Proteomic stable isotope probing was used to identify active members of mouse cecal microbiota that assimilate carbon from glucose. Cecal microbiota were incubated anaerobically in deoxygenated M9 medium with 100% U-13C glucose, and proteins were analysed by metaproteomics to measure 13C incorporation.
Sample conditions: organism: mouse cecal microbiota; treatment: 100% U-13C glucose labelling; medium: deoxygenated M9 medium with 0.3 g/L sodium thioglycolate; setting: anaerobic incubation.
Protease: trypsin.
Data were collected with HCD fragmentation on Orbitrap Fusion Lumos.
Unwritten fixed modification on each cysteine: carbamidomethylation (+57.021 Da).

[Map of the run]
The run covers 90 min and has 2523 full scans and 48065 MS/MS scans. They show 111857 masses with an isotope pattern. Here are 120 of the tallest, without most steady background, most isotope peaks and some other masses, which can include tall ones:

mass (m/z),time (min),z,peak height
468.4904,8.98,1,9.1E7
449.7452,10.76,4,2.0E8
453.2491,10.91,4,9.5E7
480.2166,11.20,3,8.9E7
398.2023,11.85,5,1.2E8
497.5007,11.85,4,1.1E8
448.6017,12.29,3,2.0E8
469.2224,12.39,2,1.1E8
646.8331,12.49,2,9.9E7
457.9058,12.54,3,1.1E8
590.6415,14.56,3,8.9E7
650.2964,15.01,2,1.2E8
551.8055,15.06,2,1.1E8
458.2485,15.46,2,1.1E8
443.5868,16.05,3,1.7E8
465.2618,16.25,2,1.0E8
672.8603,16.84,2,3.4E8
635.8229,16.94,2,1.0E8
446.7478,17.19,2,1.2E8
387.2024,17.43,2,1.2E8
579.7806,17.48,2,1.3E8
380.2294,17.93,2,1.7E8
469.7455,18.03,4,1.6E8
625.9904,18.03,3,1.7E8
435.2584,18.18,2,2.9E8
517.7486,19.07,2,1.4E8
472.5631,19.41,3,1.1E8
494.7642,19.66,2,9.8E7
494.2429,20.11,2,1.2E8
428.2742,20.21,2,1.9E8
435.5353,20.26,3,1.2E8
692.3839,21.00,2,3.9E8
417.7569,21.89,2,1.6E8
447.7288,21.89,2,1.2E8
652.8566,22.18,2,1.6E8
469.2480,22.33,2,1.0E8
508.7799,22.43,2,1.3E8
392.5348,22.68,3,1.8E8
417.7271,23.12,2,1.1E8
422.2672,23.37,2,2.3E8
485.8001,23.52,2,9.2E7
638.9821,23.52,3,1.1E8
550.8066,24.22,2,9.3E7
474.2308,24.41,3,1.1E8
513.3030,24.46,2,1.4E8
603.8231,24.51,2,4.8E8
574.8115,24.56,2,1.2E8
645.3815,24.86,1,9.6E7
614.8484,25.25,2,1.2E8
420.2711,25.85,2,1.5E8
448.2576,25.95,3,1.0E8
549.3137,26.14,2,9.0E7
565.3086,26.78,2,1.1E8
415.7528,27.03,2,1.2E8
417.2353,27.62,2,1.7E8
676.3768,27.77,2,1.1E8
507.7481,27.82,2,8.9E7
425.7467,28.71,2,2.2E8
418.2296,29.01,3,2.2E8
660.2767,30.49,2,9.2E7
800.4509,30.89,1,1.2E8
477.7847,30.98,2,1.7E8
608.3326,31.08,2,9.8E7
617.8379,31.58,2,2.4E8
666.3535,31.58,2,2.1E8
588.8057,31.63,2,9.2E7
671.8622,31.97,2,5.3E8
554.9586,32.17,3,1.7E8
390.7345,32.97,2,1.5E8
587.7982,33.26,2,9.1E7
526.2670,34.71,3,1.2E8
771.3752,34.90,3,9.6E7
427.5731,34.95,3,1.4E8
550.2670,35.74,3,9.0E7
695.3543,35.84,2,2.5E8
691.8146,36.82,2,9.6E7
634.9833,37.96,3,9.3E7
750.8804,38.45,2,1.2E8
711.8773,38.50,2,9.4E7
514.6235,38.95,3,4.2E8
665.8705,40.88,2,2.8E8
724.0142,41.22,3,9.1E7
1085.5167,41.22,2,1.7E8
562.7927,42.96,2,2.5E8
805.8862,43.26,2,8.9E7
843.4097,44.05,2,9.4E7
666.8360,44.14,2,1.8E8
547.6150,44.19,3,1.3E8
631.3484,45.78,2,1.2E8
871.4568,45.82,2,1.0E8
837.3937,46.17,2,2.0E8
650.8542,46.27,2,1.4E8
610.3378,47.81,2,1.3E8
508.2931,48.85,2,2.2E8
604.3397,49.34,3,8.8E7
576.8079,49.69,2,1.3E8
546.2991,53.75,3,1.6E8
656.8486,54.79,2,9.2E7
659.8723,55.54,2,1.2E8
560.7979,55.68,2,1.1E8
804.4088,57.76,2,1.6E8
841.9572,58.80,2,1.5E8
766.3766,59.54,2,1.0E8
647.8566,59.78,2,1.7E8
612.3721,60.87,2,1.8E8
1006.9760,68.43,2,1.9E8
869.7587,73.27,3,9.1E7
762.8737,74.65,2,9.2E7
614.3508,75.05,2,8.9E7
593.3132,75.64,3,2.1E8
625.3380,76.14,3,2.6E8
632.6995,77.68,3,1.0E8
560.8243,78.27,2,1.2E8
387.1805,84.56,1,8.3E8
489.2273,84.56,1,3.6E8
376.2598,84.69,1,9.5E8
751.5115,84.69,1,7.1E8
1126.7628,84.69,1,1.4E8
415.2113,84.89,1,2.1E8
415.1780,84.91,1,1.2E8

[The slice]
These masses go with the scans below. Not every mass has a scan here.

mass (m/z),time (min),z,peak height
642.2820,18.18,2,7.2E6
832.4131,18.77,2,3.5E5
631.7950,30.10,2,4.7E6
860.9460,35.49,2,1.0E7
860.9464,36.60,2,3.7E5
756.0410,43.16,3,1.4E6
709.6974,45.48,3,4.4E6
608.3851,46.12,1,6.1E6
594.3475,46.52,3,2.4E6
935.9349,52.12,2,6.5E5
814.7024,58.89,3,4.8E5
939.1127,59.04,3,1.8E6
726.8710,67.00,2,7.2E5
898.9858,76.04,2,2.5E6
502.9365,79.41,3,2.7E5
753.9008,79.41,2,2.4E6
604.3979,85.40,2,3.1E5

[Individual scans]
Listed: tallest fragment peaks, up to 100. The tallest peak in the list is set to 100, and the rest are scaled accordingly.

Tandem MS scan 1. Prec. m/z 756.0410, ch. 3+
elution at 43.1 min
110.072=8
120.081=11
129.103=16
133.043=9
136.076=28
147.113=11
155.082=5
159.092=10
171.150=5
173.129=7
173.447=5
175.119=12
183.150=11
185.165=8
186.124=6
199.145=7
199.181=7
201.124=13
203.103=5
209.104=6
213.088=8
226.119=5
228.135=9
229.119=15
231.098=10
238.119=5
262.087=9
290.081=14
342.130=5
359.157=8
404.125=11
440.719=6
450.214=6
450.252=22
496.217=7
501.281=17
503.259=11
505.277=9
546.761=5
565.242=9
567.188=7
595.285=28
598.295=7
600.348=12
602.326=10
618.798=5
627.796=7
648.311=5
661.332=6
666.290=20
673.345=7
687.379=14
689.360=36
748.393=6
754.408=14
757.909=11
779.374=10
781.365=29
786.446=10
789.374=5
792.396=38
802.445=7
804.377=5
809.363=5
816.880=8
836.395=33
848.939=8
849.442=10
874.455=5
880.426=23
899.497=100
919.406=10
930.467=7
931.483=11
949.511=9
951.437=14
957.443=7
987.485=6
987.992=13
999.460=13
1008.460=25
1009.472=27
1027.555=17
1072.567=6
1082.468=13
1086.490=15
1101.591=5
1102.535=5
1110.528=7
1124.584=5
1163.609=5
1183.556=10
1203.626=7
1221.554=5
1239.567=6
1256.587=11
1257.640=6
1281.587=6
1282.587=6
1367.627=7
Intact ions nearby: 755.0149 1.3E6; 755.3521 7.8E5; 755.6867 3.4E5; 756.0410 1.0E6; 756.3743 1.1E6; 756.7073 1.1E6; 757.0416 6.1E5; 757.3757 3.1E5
Peak identities:
| m/z | ion |
|---|---|
| 175.119 | y_1 +R |
| 503.259 | y_4 +EQA |
| 602.326 | y_5 +V |
| 689.360 | y_6 +S |
| 802.445 | y_7 +I |
| 899.497 | y_8 +P |
| 450.252 | y_8²⁺ |
| 1027.555 | y_9 +Q |
| 1257.640 | y_11 +TE |
| 209.104 | b_2 +AH |
| 496.217 | b_5 +SEA |
| 595.285 | b_6 +V |
| 781.365 | b_7 +W |
| 880.426 | b_8 +V |
| 440.719 | b_8²⁺ |
| 1009.472 | b_9 +E |
| 1110.528 | b_10 +T |
| 1239.567 | b_11 +E |
| 1367.627 | b_12 +Q |
| 505.277 | y_9-H2O²⁺ |
| 546.761 | b_10-H2O²⁺ |
| 1221.554 | b_11-H2O |
| 359.157 | TEQ internal |
| 110.072 | imm. H |
| 159.092 | imm. W |
Candidate sequences:
#1 AHSEAVWVETEQPISVEQAR - secure

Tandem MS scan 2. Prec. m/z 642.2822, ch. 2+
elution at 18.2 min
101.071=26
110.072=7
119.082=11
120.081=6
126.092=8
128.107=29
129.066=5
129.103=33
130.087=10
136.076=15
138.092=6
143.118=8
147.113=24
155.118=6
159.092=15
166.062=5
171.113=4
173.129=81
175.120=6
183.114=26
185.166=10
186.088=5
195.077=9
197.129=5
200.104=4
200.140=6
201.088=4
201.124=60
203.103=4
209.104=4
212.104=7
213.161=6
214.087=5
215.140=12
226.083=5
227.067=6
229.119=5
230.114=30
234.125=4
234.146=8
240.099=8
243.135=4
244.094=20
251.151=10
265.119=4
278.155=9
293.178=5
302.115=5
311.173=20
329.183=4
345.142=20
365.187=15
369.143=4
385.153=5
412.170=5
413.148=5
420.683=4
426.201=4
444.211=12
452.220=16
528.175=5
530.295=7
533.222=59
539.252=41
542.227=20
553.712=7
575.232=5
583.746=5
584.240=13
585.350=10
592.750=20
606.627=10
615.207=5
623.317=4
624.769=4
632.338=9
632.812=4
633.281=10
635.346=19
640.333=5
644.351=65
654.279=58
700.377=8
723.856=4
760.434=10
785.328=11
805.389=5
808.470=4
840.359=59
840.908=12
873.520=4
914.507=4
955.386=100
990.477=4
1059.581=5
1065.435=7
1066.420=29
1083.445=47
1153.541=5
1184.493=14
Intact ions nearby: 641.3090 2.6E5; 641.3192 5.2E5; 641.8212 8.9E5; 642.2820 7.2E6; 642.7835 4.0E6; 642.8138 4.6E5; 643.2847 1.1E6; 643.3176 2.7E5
Peak identities:
| m/z | ion |
|---|---|
| 147.113 | y_1 +K |
| 278.155 | y_2 +M |
| 365.187 | y_3 +S |
| 452.220 | y_4 +S |
| 539.252 | y_5 +S |
| 654.279 | y_6 +D |
| 840.359 | y_7 +W |
| 420.683 | y_7²⁺ |
| 955.386 | y_8 +D |
| 1083.445 | y_9 +Q |
| 542.227 | y_9²⁺ |
| 1184.493 | y_10 +T |
| 592.750 | y_10²⁺ |
| 201.124 | b_2 +VT |
| 329.183 | b_3 +Q |
| 444.211 | b_4 +D |
| 129.103 | y_1-H2O |
| 130.087 | y_1-NH3 |
| 412.170 | y_7-NH3²⁺ |
| 1065.435 | y_9-H2O |
| 1066.420 | y_9-NH3 |
| 533.222 | y_9-H2O²⁺ |
| 583.746 | y_10-H2O²⁺ |
| 584.240 | y_10-NH3²⁺ |
| 183.114 | b_2-H2O |
| 311.173 | b_3-H2O |
| 426.201 | b_4-H2O |
| 173.129 | a_2 |
| 633.281 | parent-H2O²⁺ |
| 212.104 | TQ-H2O internal |
| 230.114 | TQ internal |
| 244.094 | QD internal |
| 302.115 | DW internal |
| 345.142 | TQD internal |
| 101.071 | imm. Q |
| 159.092 | imm. W |
Candidate sequences:
#1 VTQDWDSSSMK - secure

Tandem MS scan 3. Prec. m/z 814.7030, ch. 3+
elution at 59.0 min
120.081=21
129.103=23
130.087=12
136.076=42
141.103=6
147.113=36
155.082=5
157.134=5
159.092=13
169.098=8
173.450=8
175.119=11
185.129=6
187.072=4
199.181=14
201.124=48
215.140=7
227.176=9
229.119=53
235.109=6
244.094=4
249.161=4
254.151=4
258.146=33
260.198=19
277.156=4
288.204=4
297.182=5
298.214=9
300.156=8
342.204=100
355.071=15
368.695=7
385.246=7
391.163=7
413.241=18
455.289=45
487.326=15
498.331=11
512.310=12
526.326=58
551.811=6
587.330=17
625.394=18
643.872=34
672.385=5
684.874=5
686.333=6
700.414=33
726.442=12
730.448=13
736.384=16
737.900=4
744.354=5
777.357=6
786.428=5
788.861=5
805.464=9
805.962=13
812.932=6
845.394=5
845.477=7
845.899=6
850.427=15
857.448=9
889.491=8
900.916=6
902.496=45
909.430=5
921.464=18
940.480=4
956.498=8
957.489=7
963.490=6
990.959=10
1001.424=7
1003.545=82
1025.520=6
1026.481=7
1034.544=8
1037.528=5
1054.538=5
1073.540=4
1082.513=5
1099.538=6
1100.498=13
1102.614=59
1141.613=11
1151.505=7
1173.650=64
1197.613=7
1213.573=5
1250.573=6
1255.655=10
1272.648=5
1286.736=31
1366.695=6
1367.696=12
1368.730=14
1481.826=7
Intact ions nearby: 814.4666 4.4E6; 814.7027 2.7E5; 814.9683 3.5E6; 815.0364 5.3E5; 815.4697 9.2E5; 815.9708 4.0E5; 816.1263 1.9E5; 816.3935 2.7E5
Peak identities:
| m/z | ion |
|---|---|
| 175.119 | y_1 +R |
| 288.204 | y_2 +I |
| 788.861 | y_12²⁺ |
| 845.394 | y_13²⁺ +L |
| 909.430 | y_14²⁺ +Q |
| 990.959 | y_15²⁺ +Y |
| 1026.481 | y_16²⁺ +A |
| 391.163 | b_3 +FDQ |
| 1099.538 | y_8-NH3 |
| 900.916 | y_14-NH3²⁺ |
| 235.109 | a_2 |
| 120.081 | imm. F |
| 136.076 | imm. Y |
| 159.092 | imm. W |
| 845.899 | y_13²⁺ 13C |
Candidate sequences:
#1 FDQAYQLCQDGHNYWVEIR - uncertain

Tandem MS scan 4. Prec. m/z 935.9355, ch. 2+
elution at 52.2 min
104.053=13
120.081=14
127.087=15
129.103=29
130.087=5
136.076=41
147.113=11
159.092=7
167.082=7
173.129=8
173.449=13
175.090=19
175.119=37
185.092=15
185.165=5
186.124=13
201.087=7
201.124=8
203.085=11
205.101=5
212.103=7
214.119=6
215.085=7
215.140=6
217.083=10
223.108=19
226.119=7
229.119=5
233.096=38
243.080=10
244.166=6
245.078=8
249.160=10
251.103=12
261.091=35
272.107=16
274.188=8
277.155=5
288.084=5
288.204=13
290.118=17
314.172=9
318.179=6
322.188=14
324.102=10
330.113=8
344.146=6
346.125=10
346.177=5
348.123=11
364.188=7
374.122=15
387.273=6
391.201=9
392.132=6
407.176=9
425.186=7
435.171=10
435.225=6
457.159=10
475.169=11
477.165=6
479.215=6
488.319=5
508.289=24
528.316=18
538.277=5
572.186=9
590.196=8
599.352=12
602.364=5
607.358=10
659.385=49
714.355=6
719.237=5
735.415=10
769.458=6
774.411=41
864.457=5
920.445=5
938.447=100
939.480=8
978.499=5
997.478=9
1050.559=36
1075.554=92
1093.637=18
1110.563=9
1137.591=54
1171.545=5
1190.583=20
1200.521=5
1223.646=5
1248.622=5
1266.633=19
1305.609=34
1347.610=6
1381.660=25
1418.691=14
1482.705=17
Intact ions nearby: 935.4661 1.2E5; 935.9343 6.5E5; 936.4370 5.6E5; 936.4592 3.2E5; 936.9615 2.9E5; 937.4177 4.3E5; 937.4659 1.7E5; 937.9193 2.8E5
Peak identities:
| m/z | ion |
|---|---|
| 175.119 | y_1 +R |
| 288.204 | y_2 +L |
| 508.289 | y_4 +GY |
| 607.358 | y_5 +V |
| 735.415 | y_6 +Q |
| 864.457 | y_7 +E |
| 978.499 | y_8 +N |
| 1075.554 | y_9 +P |
| 538.277 | y_9²⁺ |
| 1190.583 | y_10 +D |
| 1305.609 | y_11 +D |
| 1418.691 | y_12 +L |
| 203.085 | b_2 +AM |
| 290.118 | b_3 +S |
| 272.107 | b_3-H2O |
| 435.171 | b_4-H2O |
| 175.090 | a_2 |
| 344.146 | LDD internal |
| 346.177 | SYL-H2O internal |
| 364.188 | SYL internal |
| 479.215 | SYLD internal |
| 104.053 | imm. M |
| 136.076 | imm. Y |
Candidate sequences:
#1 AMSYLDDPNEQVGYLR - secure

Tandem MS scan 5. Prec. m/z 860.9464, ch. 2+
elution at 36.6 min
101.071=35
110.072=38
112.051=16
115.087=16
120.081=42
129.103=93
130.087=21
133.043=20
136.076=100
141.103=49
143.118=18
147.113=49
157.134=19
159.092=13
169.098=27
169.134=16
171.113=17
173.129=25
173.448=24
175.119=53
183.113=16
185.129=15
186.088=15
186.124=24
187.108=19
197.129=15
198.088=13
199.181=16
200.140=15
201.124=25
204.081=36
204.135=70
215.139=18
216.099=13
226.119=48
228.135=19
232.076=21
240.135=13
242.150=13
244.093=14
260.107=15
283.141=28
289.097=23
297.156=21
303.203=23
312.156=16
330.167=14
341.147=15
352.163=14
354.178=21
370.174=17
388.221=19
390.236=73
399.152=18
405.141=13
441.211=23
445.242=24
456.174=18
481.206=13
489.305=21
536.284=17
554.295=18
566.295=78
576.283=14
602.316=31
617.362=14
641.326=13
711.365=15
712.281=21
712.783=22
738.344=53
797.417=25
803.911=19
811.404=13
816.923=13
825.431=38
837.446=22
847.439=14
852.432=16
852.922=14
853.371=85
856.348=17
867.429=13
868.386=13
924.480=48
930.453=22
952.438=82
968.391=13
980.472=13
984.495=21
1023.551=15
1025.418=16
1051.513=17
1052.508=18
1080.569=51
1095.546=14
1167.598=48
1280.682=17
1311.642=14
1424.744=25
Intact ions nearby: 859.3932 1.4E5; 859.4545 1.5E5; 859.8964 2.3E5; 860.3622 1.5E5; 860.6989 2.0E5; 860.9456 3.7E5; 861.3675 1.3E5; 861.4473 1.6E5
Peak identities:
| m/z | ion |
|---|---|
| 147.113 | y_1 +K |
| 204.135 | y_2 +G |
| 303.203 | y_3 +V |
| 390.236 | y_4 +S |
| 489.305 | y_5 +V |
| 617.362 | y_6 +Q |
| 837.446 | y_8 +GY |
| 924.480 | y_9 +S |
| 1023.551 | y_10 +V |
| 1080.569 | y_11 +G |
| 1167.598 | y_12 +S |
| 1280.682 | y_13 +L |
| 1424.744 | y_15 +GS |
| 825.431 | y_17²⁺ +PQ |
| 169.098 | b_2 +AP |
| 297.156 | b_3 +Q |
| 354.178 | b_4 +G |
| 441.211 | b_5 +S |
| 554.295 | b_6 +L |
| 641.326 | b_7 +S |
| 797.417 | b_9 +GV |
| 129.103 | y_1-H2O |
| 130.087 | y_1-NH3 |
| 186.124 | y_2-H2O |
| 187.108 | y_2-NH3 |
| 816.923 | y_17-NH3²⁺ |
| 536.284 | b_6-H2O |
| 867.429 | b_10-NH3 |
| 141.103 | a_2 |
| 852.432 | parent-NH3²⁺ |
| 283.141 | PQG internal |
| 370.174 | PQGS internal |
| 101.071 | imm. Q |
| 136.076 | imm. Y |
Candidate sequences:
#1 APQGSLSGVSGYQVSVGK - secure

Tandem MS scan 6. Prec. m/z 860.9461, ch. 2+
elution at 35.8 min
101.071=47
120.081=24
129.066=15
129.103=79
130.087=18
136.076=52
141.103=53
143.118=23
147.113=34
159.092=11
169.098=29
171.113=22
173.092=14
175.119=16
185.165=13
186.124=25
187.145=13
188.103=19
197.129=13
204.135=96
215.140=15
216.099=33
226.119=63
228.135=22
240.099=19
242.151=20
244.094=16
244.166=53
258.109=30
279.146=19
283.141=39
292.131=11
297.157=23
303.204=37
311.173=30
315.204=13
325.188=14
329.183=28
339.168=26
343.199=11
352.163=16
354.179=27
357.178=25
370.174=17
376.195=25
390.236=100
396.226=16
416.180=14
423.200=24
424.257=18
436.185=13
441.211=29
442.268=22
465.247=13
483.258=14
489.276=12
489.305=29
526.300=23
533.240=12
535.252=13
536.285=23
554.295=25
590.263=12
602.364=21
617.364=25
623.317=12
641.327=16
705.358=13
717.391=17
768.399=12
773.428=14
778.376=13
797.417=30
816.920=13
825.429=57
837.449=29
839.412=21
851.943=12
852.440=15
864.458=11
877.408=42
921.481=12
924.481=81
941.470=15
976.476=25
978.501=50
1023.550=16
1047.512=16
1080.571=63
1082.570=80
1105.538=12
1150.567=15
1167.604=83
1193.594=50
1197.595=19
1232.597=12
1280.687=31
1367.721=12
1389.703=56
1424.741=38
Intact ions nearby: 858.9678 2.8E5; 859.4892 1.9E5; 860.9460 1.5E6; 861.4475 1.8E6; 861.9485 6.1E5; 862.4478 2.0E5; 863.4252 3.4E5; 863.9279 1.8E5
Same precursor as scan 5. The peaks in common include that scan's y_8, y_9, y_10, y_11, y_12, y_13, y_15 and y_17²⁺.
Peak identities:
| m/z | ion |
|---|---|
| 147.113 | y_1 +K |
| 204.135 | y_2 +G |
| 303.204 | y_3 +V |
| 390.236 | y_4 +S |
| 489.305 | y_5 +V |
| 617.364 | y_6 +Q |
| 837.449 | y_8 +GY |
| 924.481 | y_9 +S |
| 1023.550 | y_10 +V |
| 1080.571 | y_11 +G |
| 1167.604 | y_12 +S |
| 1280.687 | y_13 +L |
| 1367.721 | y_14 +S |
| 1424.741 | y_15 +G |
| 825.429 | y_17²⁺ +PQ |
| 169.098 | b_2 +AP |
| 297.157 | b_3 +Q |
| 354.179 | b_4 +G |
| 441.211 | b_5 +S |
| 554.295 | b_6 +L |
| 641.327 | b_7 +S |
| 797.417 | b_9 +GV |
| 941.470 | b_11 +SG |
| 1232.597 | b_13 +YQ |
| 129.103 | y_1-H2O |
| 130.087 | y_1-NH3 |
| 186.124 | y_2-H2O |
| 1150.567 | y_12-NH3 |
| 816.920 | y_17-NH3²⁺ |
| 279.146 | b_3-H2O |
| 423.200 | b_5-H2O |
| 536.285 | b_6-H2O |
| 623.317 | b_7-H2O |
| 141.103 | a_2 |
| 526.300 | a_6 |
| 851.943 | parent-H2O²⁺ |
| 852.440 | parent-NH3²⁺ |
| 226.119 | PQ internal |
| 228.135 | QV internal |
| 283.141 | PQG internal |
| 292.131 | YQ internal |
| 343.199 | VSVG internal |
| 370.174 | PQGS internal |
| 436.185 | SGYQ internal |
| 483.258 | PQGSL internal |
| 101.071 | imm. Q |
| 136.076 | imm. Y |
Candidate sequences:
#1 APQGSLSGVSGYQVSVGK - secure

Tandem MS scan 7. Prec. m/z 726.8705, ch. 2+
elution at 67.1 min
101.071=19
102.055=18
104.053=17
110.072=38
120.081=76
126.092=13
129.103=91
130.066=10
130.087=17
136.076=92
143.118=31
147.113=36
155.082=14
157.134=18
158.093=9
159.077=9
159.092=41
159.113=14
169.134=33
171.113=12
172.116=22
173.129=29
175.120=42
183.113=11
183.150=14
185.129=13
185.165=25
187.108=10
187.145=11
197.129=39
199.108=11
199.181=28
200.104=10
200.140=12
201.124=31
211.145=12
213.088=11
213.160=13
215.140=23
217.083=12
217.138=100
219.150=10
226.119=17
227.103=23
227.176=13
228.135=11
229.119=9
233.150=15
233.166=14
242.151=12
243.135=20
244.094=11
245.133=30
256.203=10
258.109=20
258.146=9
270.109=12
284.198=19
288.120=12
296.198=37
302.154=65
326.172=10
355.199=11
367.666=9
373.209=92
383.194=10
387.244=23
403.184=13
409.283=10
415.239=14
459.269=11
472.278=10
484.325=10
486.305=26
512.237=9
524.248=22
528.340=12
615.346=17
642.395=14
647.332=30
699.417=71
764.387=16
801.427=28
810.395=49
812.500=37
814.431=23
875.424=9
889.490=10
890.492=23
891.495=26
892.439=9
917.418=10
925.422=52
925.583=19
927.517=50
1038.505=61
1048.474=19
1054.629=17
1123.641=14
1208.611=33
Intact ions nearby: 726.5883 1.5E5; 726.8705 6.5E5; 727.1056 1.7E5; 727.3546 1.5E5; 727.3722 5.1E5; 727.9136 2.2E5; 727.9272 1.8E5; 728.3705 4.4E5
Peak identities:
| m/z | ion |
|---|---|
| 175.120 | y_1 +R |
| 459.269 | y_4 +GNL |
| 647.332 | y_6 +GM |
| 810.395 | y_7 +Y |
| 925.422 | y_8 +D |
| 1038.505 | y_9 +I |
| 1208.611 | y_11 +GI |
| 245.133 | b_2 +MI |
| 302.154 | b_3 +G |
| 415.239 | b_4 +I |
| 158.093 | y_1-NH3 |
| 217.138 | a_2 |
| 387.244 | a_4 |
| 284.198 | IGI internal |
| 104.053 | imm. M |
| 136.076 | imm. Y |
Candidate sequences:
#1 MIGIIDYGMGNLR - secure

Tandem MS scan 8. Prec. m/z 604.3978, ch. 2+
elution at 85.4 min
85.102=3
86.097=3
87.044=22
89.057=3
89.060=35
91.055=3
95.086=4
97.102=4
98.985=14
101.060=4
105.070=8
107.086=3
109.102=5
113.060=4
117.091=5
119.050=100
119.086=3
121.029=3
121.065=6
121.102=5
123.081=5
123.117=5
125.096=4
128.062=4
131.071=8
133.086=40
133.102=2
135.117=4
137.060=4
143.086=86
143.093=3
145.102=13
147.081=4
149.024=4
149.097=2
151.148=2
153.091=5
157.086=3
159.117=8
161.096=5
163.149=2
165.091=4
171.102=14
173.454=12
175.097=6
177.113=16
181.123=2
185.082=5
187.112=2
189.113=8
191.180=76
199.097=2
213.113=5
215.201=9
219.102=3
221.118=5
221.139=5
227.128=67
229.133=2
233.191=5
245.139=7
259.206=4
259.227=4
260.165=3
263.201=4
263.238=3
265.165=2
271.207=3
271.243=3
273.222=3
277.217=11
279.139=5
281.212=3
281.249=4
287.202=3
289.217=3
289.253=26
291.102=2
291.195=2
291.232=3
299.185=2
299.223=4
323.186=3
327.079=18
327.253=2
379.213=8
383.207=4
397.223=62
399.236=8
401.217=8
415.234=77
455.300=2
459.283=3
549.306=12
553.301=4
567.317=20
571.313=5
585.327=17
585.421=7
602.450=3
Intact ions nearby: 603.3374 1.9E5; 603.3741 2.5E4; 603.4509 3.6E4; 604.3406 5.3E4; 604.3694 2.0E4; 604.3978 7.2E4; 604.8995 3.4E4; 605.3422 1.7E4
Peak identities: none made
Candidate sequences: unknown

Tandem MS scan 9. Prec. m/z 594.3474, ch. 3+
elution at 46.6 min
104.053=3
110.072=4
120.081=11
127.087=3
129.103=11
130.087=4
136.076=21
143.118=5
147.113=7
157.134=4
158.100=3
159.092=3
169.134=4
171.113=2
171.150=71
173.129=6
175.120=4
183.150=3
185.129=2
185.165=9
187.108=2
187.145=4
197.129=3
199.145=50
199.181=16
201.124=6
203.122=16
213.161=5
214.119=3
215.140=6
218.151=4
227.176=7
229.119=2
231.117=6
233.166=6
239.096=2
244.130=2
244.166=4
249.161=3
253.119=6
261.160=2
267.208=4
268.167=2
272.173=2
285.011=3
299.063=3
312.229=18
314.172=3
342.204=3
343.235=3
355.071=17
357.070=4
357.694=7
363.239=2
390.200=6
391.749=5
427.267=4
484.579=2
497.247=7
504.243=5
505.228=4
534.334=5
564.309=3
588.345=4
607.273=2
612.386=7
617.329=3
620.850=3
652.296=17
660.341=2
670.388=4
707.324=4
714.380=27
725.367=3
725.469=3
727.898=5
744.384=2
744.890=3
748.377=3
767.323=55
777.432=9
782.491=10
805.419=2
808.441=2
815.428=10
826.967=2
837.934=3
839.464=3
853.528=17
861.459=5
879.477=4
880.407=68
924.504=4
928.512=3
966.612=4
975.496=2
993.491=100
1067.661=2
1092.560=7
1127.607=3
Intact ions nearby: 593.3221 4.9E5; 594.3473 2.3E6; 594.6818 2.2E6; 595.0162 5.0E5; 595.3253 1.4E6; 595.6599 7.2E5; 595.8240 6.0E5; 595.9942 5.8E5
Peak identities:
| m/z | ion |
|---|---|
| 147.113 | y_1 +K |
| 218.151 | y_2 +A |
| 504.243 | y_5 +GND |
| 617.329 | y_6 +I |
| 714.380 | y_7 +P |
| 357.694 | y_7²⁺ |
| 815.428 | y_8 +T |
| 928.512 | y_9 +L |
| 612.386 | b_6 |
| 725.469 | b_7 +L |
| 363.239 | b_7²⁺ |
| 782.491 | b_8 +G |
| 391.749 | b_8²⁺ |
| 853.528 | b_9 +A |
| 427.267 | b_9²⁺ |
| 966.612 | b_10 +L |
| 1067.661 | b_11 +T |
| 534.334 | b_11²⁺ |
| 129.103 | y_1-H2O |
| 130.087 | y_1-NH3 |
| 201.124 | y_2-NH3 |
| 588.345 | parent-H2O³⁺ |
Candidate sequences:
#1 RVVVTGLGALTPIGNDAK - secure

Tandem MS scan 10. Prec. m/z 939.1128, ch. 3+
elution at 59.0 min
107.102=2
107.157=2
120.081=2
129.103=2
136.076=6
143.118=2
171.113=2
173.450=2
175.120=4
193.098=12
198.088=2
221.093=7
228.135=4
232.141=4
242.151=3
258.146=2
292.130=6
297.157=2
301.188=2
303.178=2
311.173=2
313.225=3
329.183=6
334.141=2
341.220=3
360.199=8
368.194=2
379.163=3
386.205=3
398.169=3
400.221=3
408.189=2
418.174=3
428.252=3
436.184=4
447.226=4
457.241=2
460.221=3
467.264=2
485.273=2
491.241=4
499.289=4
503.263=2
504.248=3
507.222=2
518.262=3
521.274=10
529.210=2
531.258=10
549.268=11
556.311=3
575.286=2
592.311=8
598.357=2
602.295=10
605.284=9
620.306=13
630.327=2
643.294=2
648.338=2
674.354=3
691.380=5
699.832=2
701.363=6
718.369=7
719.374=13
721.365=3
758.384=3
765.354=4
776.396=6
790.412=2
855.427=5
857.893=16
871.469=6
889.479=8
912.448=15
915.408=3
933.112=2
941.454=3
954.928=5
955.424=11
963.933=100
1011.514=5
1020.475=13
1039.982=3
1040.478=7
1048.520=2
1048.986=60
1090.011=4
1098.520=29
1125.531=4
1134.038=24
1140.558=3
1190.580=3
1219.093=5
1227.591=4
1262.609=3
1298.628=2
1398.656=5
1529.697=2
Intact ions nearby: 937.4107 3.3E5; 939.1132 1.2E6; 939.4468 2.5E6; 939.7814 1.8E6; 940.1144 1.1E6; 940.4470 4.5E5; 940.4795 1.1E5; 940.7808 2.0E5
Peak identities:
| m/z | ion |
|---|---|
| 175.120 | y_1 +R |
| 232.141 | y_2 +G |
| 303.178 | y_3 +A |
| 360.199 | y_4 +G |
| 491.241 | y_5 +M |
| 605.284 | y_6 +N |
| 718.369 | y_7 +L |
| 855.427 | y_8 +H |
| 912.448 | y_9 +G |
| 1011.514 | y_10 +V |
| 1140.558 | y_11 +E |
| 1227.591 | y_12 +S |
| 1398.656 | y_14 +GN |
| 699.832 | y_14²⁺ |
| 1529.697 | y_15 +M |
| 765.354 | y_15²⁺ |
| 857.893 | y_17²⁺ +GQ |
| 915.408 | y_18²⁺ +D |
| 963.933 | y_19²⁺ +P |
| 1020.475 | y_20²⁺ +L |
| 1048.986 | y_21²⁺ +G |
| 1098.520 | y_22²⁺ +V |
| 1134.038 | y_23²⁺ +A |
| 1190.580 | y_24²⁺ +L |
| 1219.093 | y_25²⁺ +G |
| 1262.609 | y_26²⁺ +S |
| 221.093 | b_2 +GY |
| 292.130 | b_3 +A |
| 379.163 | b_4 +S |
| 436.184 | b_5 +G |
| 549.268 | b_6 +L |
| 620.306 | b_7 +A |
| 719.374 | b_8 +V |
| 776.396 | b_9 +G |
| 889.479 | b_10 +L |
| 954.928 | y_19-H2O²⁺ |
| 955.424 | y_19-NH3²⁺ |
| 1039.982 | y_21-H2O²⁺ |
| 1090.011 | y_22-NH3²⁺ |
| 1125.531 | y_23-NH3²⁺ |
| 418.174 | b_5-H2O |
| 531.258 | b_6-H2O |
| 602.295 | b_7-H2O |
| 701.363 | b_8-H2O |
| 758.384 | b_9-H2O |
| 871.469 | b_10-H2O |
| 1040.478 | b_22-H2O²⁺ |
| 193.098 | a_2 |
| 408.189 | a_5 |
| 521.274 | a_6 |
| 592.311 | a_7 |
| 691.380 | a_8 |
| 933.112 | parent-H2O³⁺ |
| 143.118 | GL-CO internal |
| 171.113 | GL internal |
| 228.135 | LN internal |
| 242.151 | GLA internal |
| 258.146 | SGL internal |
| 329.183 | ASGL internal |
| 341.220 | GLAV internal |
| 398.169 | PDGQ internal |
| 529.210 | PDGQM internal |
| 136.076 | imm. Y |
Candidate sequences:
#1 GYASGLAVGLPDGQMGNSEVGHLNMGAGR - secure

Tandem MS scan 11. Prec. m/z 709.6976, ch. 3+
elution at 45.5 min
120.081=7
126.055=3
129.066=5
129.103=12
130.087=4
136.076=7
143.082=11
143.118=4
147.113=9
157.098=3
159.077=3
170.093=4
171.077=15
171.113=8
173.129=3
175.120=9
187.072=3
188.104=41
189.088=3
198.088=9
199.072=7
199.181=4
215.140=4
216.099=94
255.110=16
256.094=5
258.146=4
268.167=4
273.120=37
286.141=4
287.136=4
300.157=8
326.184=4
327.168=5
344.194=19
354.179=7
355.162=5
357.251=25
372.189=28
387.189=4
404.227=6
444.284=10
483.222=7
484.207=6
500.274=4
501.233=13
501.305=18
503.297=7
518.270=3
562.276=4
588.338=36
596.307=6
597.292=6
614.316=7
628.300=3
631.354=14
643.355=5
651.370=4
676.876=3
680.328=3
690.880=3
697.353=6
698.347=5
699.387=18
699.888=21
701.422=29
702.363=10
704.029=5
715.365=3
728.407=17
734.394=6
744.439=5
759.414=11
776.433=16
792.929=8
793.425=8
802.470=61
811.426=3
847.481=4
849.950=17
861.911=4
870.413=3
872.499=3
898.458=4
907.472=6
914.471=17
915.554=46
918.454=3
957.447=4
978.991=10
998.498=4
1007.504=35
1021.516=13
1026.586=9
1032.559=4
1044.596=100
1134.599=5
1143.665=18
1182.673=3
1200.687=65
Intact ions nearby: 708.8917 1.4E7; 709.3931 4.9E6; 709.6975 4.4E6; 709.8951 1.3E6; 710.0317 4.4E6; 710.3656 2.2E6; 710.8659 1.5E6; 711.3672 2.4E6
Peak identities:
| m/z | ion |
|---|---|
| 175.120 | y_1 +R |
| 404.227 | y_3 +TQ |
| 503.297 | y_4 +V |
| 631.354 | y_5 +Q |
| 759.414 | y_6 +Q |
| 872.499 | y_7 +I |
| 643.355 | y_10²⁺ +RQE |
| 728.407 | y_12²⁺ +GL |
| 792.929 | y_13²⁺ +E |
| 849.950 | y_14²⁺ +N |
| 914.471 | y_15²⁺ +E |
| 978.991 | y_16²⁺ +E |
| 1007.504 | y_17²⁺ +G |
| 171.113 | b_2 +LG |
| 300.157 | b_3 +E |
| 998.498 | b_9 |
| 628.300 | b_11²⁺ +QE |
| 143.118 | a_2 |
| 704.029 | parent-NH3³⁺ |
| 793.425 | y_13²⁺ 13C |
Candidate sequences:
#1 LGEENEGLRQEIQQVTQR - secure
Apparently also in the isolation window: NTGVELTLSGSPIK [z=2] - y_1 147.113, b_2 216.099, b_3 273.120, y_3 357.251, b_4 372.189, y_4 444.284, b_5 501.233, y_5 501.305, y_6 588.338, b_6 614.316, y_7 701.422, b_7 715.365, y_8 802.470, y_9 915.554, y_10 1044.596, y_11 1143.665, y_12 1200.687

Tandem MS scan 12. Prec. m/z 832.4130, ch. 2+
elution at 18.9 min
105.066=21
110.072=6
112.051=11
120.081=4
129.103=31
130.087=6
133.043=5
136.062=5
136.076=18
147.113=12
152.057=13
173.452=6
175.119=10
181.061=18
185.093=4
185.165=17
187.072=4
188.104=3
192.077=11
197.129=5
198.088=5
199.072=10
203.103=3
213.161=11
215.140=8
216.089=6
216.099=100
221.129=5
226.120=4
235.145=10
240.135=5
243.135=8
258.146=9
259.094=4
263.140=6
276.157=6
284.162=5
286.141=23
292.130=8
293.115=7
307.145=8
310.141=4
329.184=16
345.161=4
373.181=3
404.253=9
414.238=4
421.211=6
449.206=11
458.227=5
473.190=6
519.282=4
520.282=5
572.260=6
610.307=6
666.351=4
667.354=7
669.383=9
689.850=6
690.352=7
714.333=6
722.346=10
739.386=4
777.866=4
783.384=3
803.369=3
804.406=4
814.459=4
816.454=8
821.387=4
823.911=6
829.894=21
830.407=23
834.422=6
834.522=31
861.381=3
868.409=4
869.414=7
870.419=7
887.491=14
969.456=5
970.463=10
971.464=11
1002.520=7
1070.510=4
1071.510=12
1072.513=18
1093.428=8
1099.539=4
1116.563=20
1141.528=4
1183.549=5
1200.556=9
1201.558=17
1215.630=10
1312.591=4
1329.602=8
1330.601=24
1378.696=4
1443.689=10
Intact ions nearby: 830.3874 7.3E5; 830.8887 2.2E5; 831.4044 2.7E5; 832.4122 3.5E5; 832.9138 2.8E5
Peak identities:
| m/z | ion |
|---|---|
| 147.113 | y_1 +K |
| 669.383 | y_6 |
| 816.454 | y_7 +F |
| 887.491 | y_8 +A |
| 1002.520 | y_9 +D |
| 1116.563 | y_10 +N |
| 1215.630 | y_11 +V |
| 1378.696 | y_12 +Y |
| 689.850 | y_12²⁺ |
| 739.386 | y_13²⁺ +V |
| 187.072 | b_2 +AD |
| 286.141 | b_3 +V |
| 449.206 | b_4 +Y |
| 129.103 | y_1-H2O |
| 130.087 | y_1-NH3 |
| 1099.539 | y_10-NH3 |
| 258.146 | a_3 |
| 421.211 | a_4 |
| 823.911 | parent-NH3²⁺ |
| 110.072 | imm. H |
| 120.081 | imm. F |
| 136.076 | imm. Y |
| 690.352 | y_12²⁺ 13C |
Candidate sequences:
#1 ADVYVNDAFGTAHRK - secure

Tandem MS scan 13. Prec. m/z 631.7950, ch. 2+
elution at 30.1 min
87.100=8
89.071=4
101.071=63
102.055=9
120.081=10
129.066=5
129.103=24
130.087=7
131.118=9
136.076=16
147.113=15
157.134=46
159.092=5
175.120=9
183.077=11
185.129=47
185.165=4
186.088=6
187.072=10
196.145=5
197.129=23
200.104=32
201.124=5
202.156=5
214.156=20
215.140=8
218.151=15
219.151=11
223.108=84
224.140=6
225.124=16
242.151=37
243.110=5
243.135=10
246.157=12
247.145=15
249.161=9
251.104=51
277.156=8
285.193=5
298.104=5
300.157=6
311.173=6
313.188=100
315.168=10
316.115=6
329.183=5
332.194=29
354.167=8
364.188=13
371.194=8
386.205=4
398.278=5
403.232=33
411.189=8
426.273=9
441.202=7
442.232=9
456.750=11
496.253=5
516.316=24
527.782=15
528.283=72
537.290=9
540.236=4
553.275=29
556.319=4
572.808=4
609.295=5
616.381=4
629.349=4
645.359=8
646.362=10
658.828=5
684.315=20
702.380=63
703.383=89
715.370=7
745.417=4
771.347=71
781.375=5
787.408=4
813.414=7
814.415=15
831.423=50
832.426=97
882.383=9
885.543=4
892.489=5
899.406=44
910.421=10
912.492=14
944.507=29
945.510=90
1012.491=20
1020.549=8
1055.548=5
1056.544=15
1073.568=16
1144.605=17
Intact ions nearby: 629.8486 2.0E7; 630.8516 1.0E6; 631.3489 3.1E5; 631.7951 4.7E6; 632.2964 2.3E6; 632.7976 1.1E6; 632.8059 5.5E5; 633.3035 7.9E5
Peak identities:
| m/z | ion |
|---|---|
| 175.120 | y_1 +R |
| 246.157 | y_2 +A |
| 496.253 | y_4 +YS |
| 553.275 | y_5 +G |
| 684.315 | y_6 +M |
| 771.347 | y_7 +S |
| 899.406 | y_8 +Q |
| 1012.491 | y_9 +L |
| 251.104 | b_2 +SY |
| 364.188 | b_3 +L |
| 882.383 | y_8-NH3 |
| 441.202 | y_8-H2O²⁺ |
| 223.108 | a_2 |
| 311.173 | LQS-H2O internal |
| 329.183 | LQS internal |
| 101.071 | imm. Q |
| 136.076 | imm. Y |
Candidate sequences:
#1 SYLQSMGYSAR - secure

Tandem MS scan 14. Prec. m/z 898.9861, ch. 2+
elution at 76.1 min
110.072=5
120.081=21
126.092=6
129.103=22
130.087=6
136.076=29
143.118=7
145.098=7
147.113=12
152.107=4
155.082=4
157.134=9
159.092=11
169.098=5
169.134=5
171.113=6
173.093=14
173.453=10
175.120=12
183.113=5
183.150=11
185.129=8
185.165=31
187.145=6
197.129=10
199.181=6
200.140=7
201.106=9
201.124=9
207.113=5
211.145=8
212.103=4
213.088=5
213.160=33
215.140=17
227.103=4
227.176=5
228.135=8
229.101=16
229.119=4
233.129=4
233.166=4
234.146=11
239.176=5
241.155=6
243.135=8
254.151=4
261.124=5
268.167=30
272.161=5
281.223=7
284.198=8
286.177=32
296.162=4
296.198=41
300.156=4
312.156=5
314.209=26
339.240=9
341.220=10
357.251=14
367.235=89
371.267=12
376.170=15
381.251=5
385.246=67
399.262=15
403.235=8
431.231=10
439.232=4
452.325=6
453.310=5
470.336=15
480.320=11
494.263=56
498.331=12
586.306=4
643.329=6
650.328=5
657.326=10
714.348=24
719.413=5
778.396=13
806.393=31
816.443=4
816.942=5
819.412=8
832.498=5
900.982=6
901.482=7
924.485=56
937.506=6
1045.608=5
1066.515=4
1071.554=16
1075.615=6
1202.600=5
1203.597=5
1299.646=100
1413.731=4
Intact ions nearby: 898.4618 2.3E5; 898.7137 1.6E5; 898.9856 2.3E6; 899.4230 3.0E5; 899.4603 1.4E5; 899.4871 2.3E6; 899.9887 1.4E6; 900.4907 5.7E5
Peak identities:
| m/z | ion |
|---|---|
| 147.113 | y_1 +K |
| 234.146 | y_2 +S |
| 494.263 | y_4 +PY |
| 657.326 | y_5 +Y |
| 714.348 | y_6 +G |
| 924.485 | y_8 +PI |
| 1071.554 | y_9 +F |
| 1202.600 | y_10 +M |
| 1299.646 | y_11 +P |
| 650.328 | y_11²⁺ |
| 213.160 | b_2 +VL |
| 314.209 | b_3 +T |
| 385.246 | b_4 +A |
| 498.331 | b_5 +I |
| 129.103 | y_1-H2O |
| 130.087 | y_1-NH3 |
| 296.198 | b_3-H2O |
| 367.235 | b_4-H2O |
| 480.320 | b_5-H2O |
| 185.165 | a_2 |
| 357.251 | a_4 |
| 470.336 | a_5 |
| 143.118 | IG-CO internal |
| 145.098 | TA-CO internal |
| 155.082 | TA-H2O internal |
| 157.134 | AI-CO internal |
| 171.113 | IG internal |
| 173.093 | TA internal |
| 183.150 | IP-CO internal |
| 185.129 | AI internal |
| 187.145 | LT-CO internal |
| 197.129 | LT-H2O internal |
| 201.106 | PM-CO internal |
| 211.145 | IP internal |
| 215.140 | LT internal |
| 229.101 | PM internal |
| 233.129 | YP-CO internal |
| 261.124 | YP internal |
| 268.167 | PIG internal |
| 286.177 | LTA internal |
| 376.170 | PMF internal |
| 399.262 | LTAI internal |
| 431.231 | PIGY internal |
| 586.306 | PMFPI internal |
| 643.329 | PMFPIG internal |
| 120.081 | imm. F |
| 136.076 | imm. Y |
| 1203.597 | y_10 13C |
Candidate sequences:
#1 VLTAIPMFPIGYPYSK - secure

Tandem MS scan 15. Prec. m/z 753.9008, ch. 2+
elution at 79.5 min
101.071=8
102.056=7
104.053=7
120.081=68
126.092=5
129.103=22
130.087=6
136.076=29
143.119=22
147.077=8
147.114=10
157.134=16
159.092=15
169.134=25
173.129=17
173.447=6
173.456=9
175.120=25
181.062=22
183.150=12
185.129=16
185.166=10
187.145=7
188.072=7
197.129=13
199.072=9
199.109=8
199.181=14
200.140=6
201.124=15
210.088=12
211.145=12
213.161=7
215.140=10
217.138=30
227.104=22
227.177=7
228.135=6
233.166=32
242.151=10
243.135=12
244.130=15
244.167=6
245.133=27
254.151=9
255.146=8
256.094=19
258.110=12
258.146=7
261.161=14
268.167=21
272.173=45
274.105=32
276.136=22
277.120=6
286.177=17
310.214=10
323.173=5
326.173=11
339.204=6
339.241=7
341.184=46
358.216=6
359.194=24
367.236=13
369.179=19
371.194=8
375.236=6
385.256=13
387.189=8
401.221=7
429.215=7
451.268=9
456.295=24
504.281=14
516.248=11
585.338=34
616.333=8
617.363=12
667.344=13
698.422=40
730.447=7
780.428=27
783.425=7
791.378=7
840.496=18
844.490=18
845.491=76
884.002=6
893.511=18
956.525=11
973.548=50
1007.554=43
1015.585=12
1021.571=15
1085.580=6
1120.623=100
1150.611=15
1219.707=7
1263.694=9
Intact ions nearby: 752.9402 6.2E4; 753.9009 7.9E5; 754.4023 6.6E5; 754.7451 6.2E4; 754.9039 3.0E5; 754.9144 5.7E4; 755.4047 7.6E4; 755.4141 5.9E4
Peak identities:
| m/z | ion |
|---|---|
| 175.120 | y_1 +R |
| 272.173 | y_2 +P |
| 385.256 | y_3 +L |
| 456.295 | y_4 +A |
| 585.338 | y_5 +E |
| 698.422 | y_6 +L |
| 845.491 | y_7 +F |
| 973.548 | y_8 +Q |
| 1120.623 | y_9 +F |
| 274.105 | b_3 +ESG |
| 387.189 | b_4 +I |
| 255.146 | y_2-NH3 |
| 956.525 | y_8-NH3 |
| 199.072 | b_2-H2O |
| 256.094 | b_3-H2O |
| 369.179 | b_4-H2O |
| 516.248 | b_5-H2O |
| 791.378 | b_7-H2O |
| 102.056 | a_1 |
| 359.194 | a_4 |
| 258.146 | SGI internal |
| 101.071 | imm. Q |
| 120.081 | imm. F |
Candidate sequences:
#1 ESGIFQFLEALPR - secure
Apparently also in the isolation window: LATVLYNLLESIR [z=2] - b_2 185.129, b_3 286.177, y_3 375.236, y_4 504.281, y_5 617.363, y_6 730.447, y_7 844.490, y_8 1007.554, y_10 1219.707

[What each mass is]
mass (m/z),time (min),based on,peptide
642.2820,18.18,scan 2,VTQDWDSSSMK
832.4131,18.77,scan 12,ADVYVNDAFGTAHRK
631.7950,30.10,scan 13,SYLQSMGYSAR
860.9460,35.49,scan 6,APQGSLSGVSGYQVSVGK
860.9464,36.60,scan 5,APQGSLSGVSGYQVSVGK
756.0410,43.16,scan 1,AHSEAVWVETEQPISVEQAR
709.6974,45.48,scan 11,LGEENEGLRQEIQQVTQR
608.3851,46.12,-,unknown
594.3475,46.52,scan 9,RVVVTGLGALTPIGNDAK
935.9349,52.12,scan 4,AMSYLDDPNEQVGYLR
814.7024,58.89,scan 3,FDQAYQLCQDGHNYWVEIR (uncertain)
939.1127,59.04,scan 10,GYASGLAVGLPDGQMGNSEVGHLNMGAGR
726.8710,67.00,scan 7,MIGIIDYGMGNLR
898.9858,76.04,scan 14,VLTAIPMFPIGYPYSK
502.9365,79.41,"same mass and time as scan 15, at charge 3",ESGIFQFLEALPR
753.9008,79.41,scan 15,ESGIFQFLEALPR
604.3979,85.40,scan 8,unknown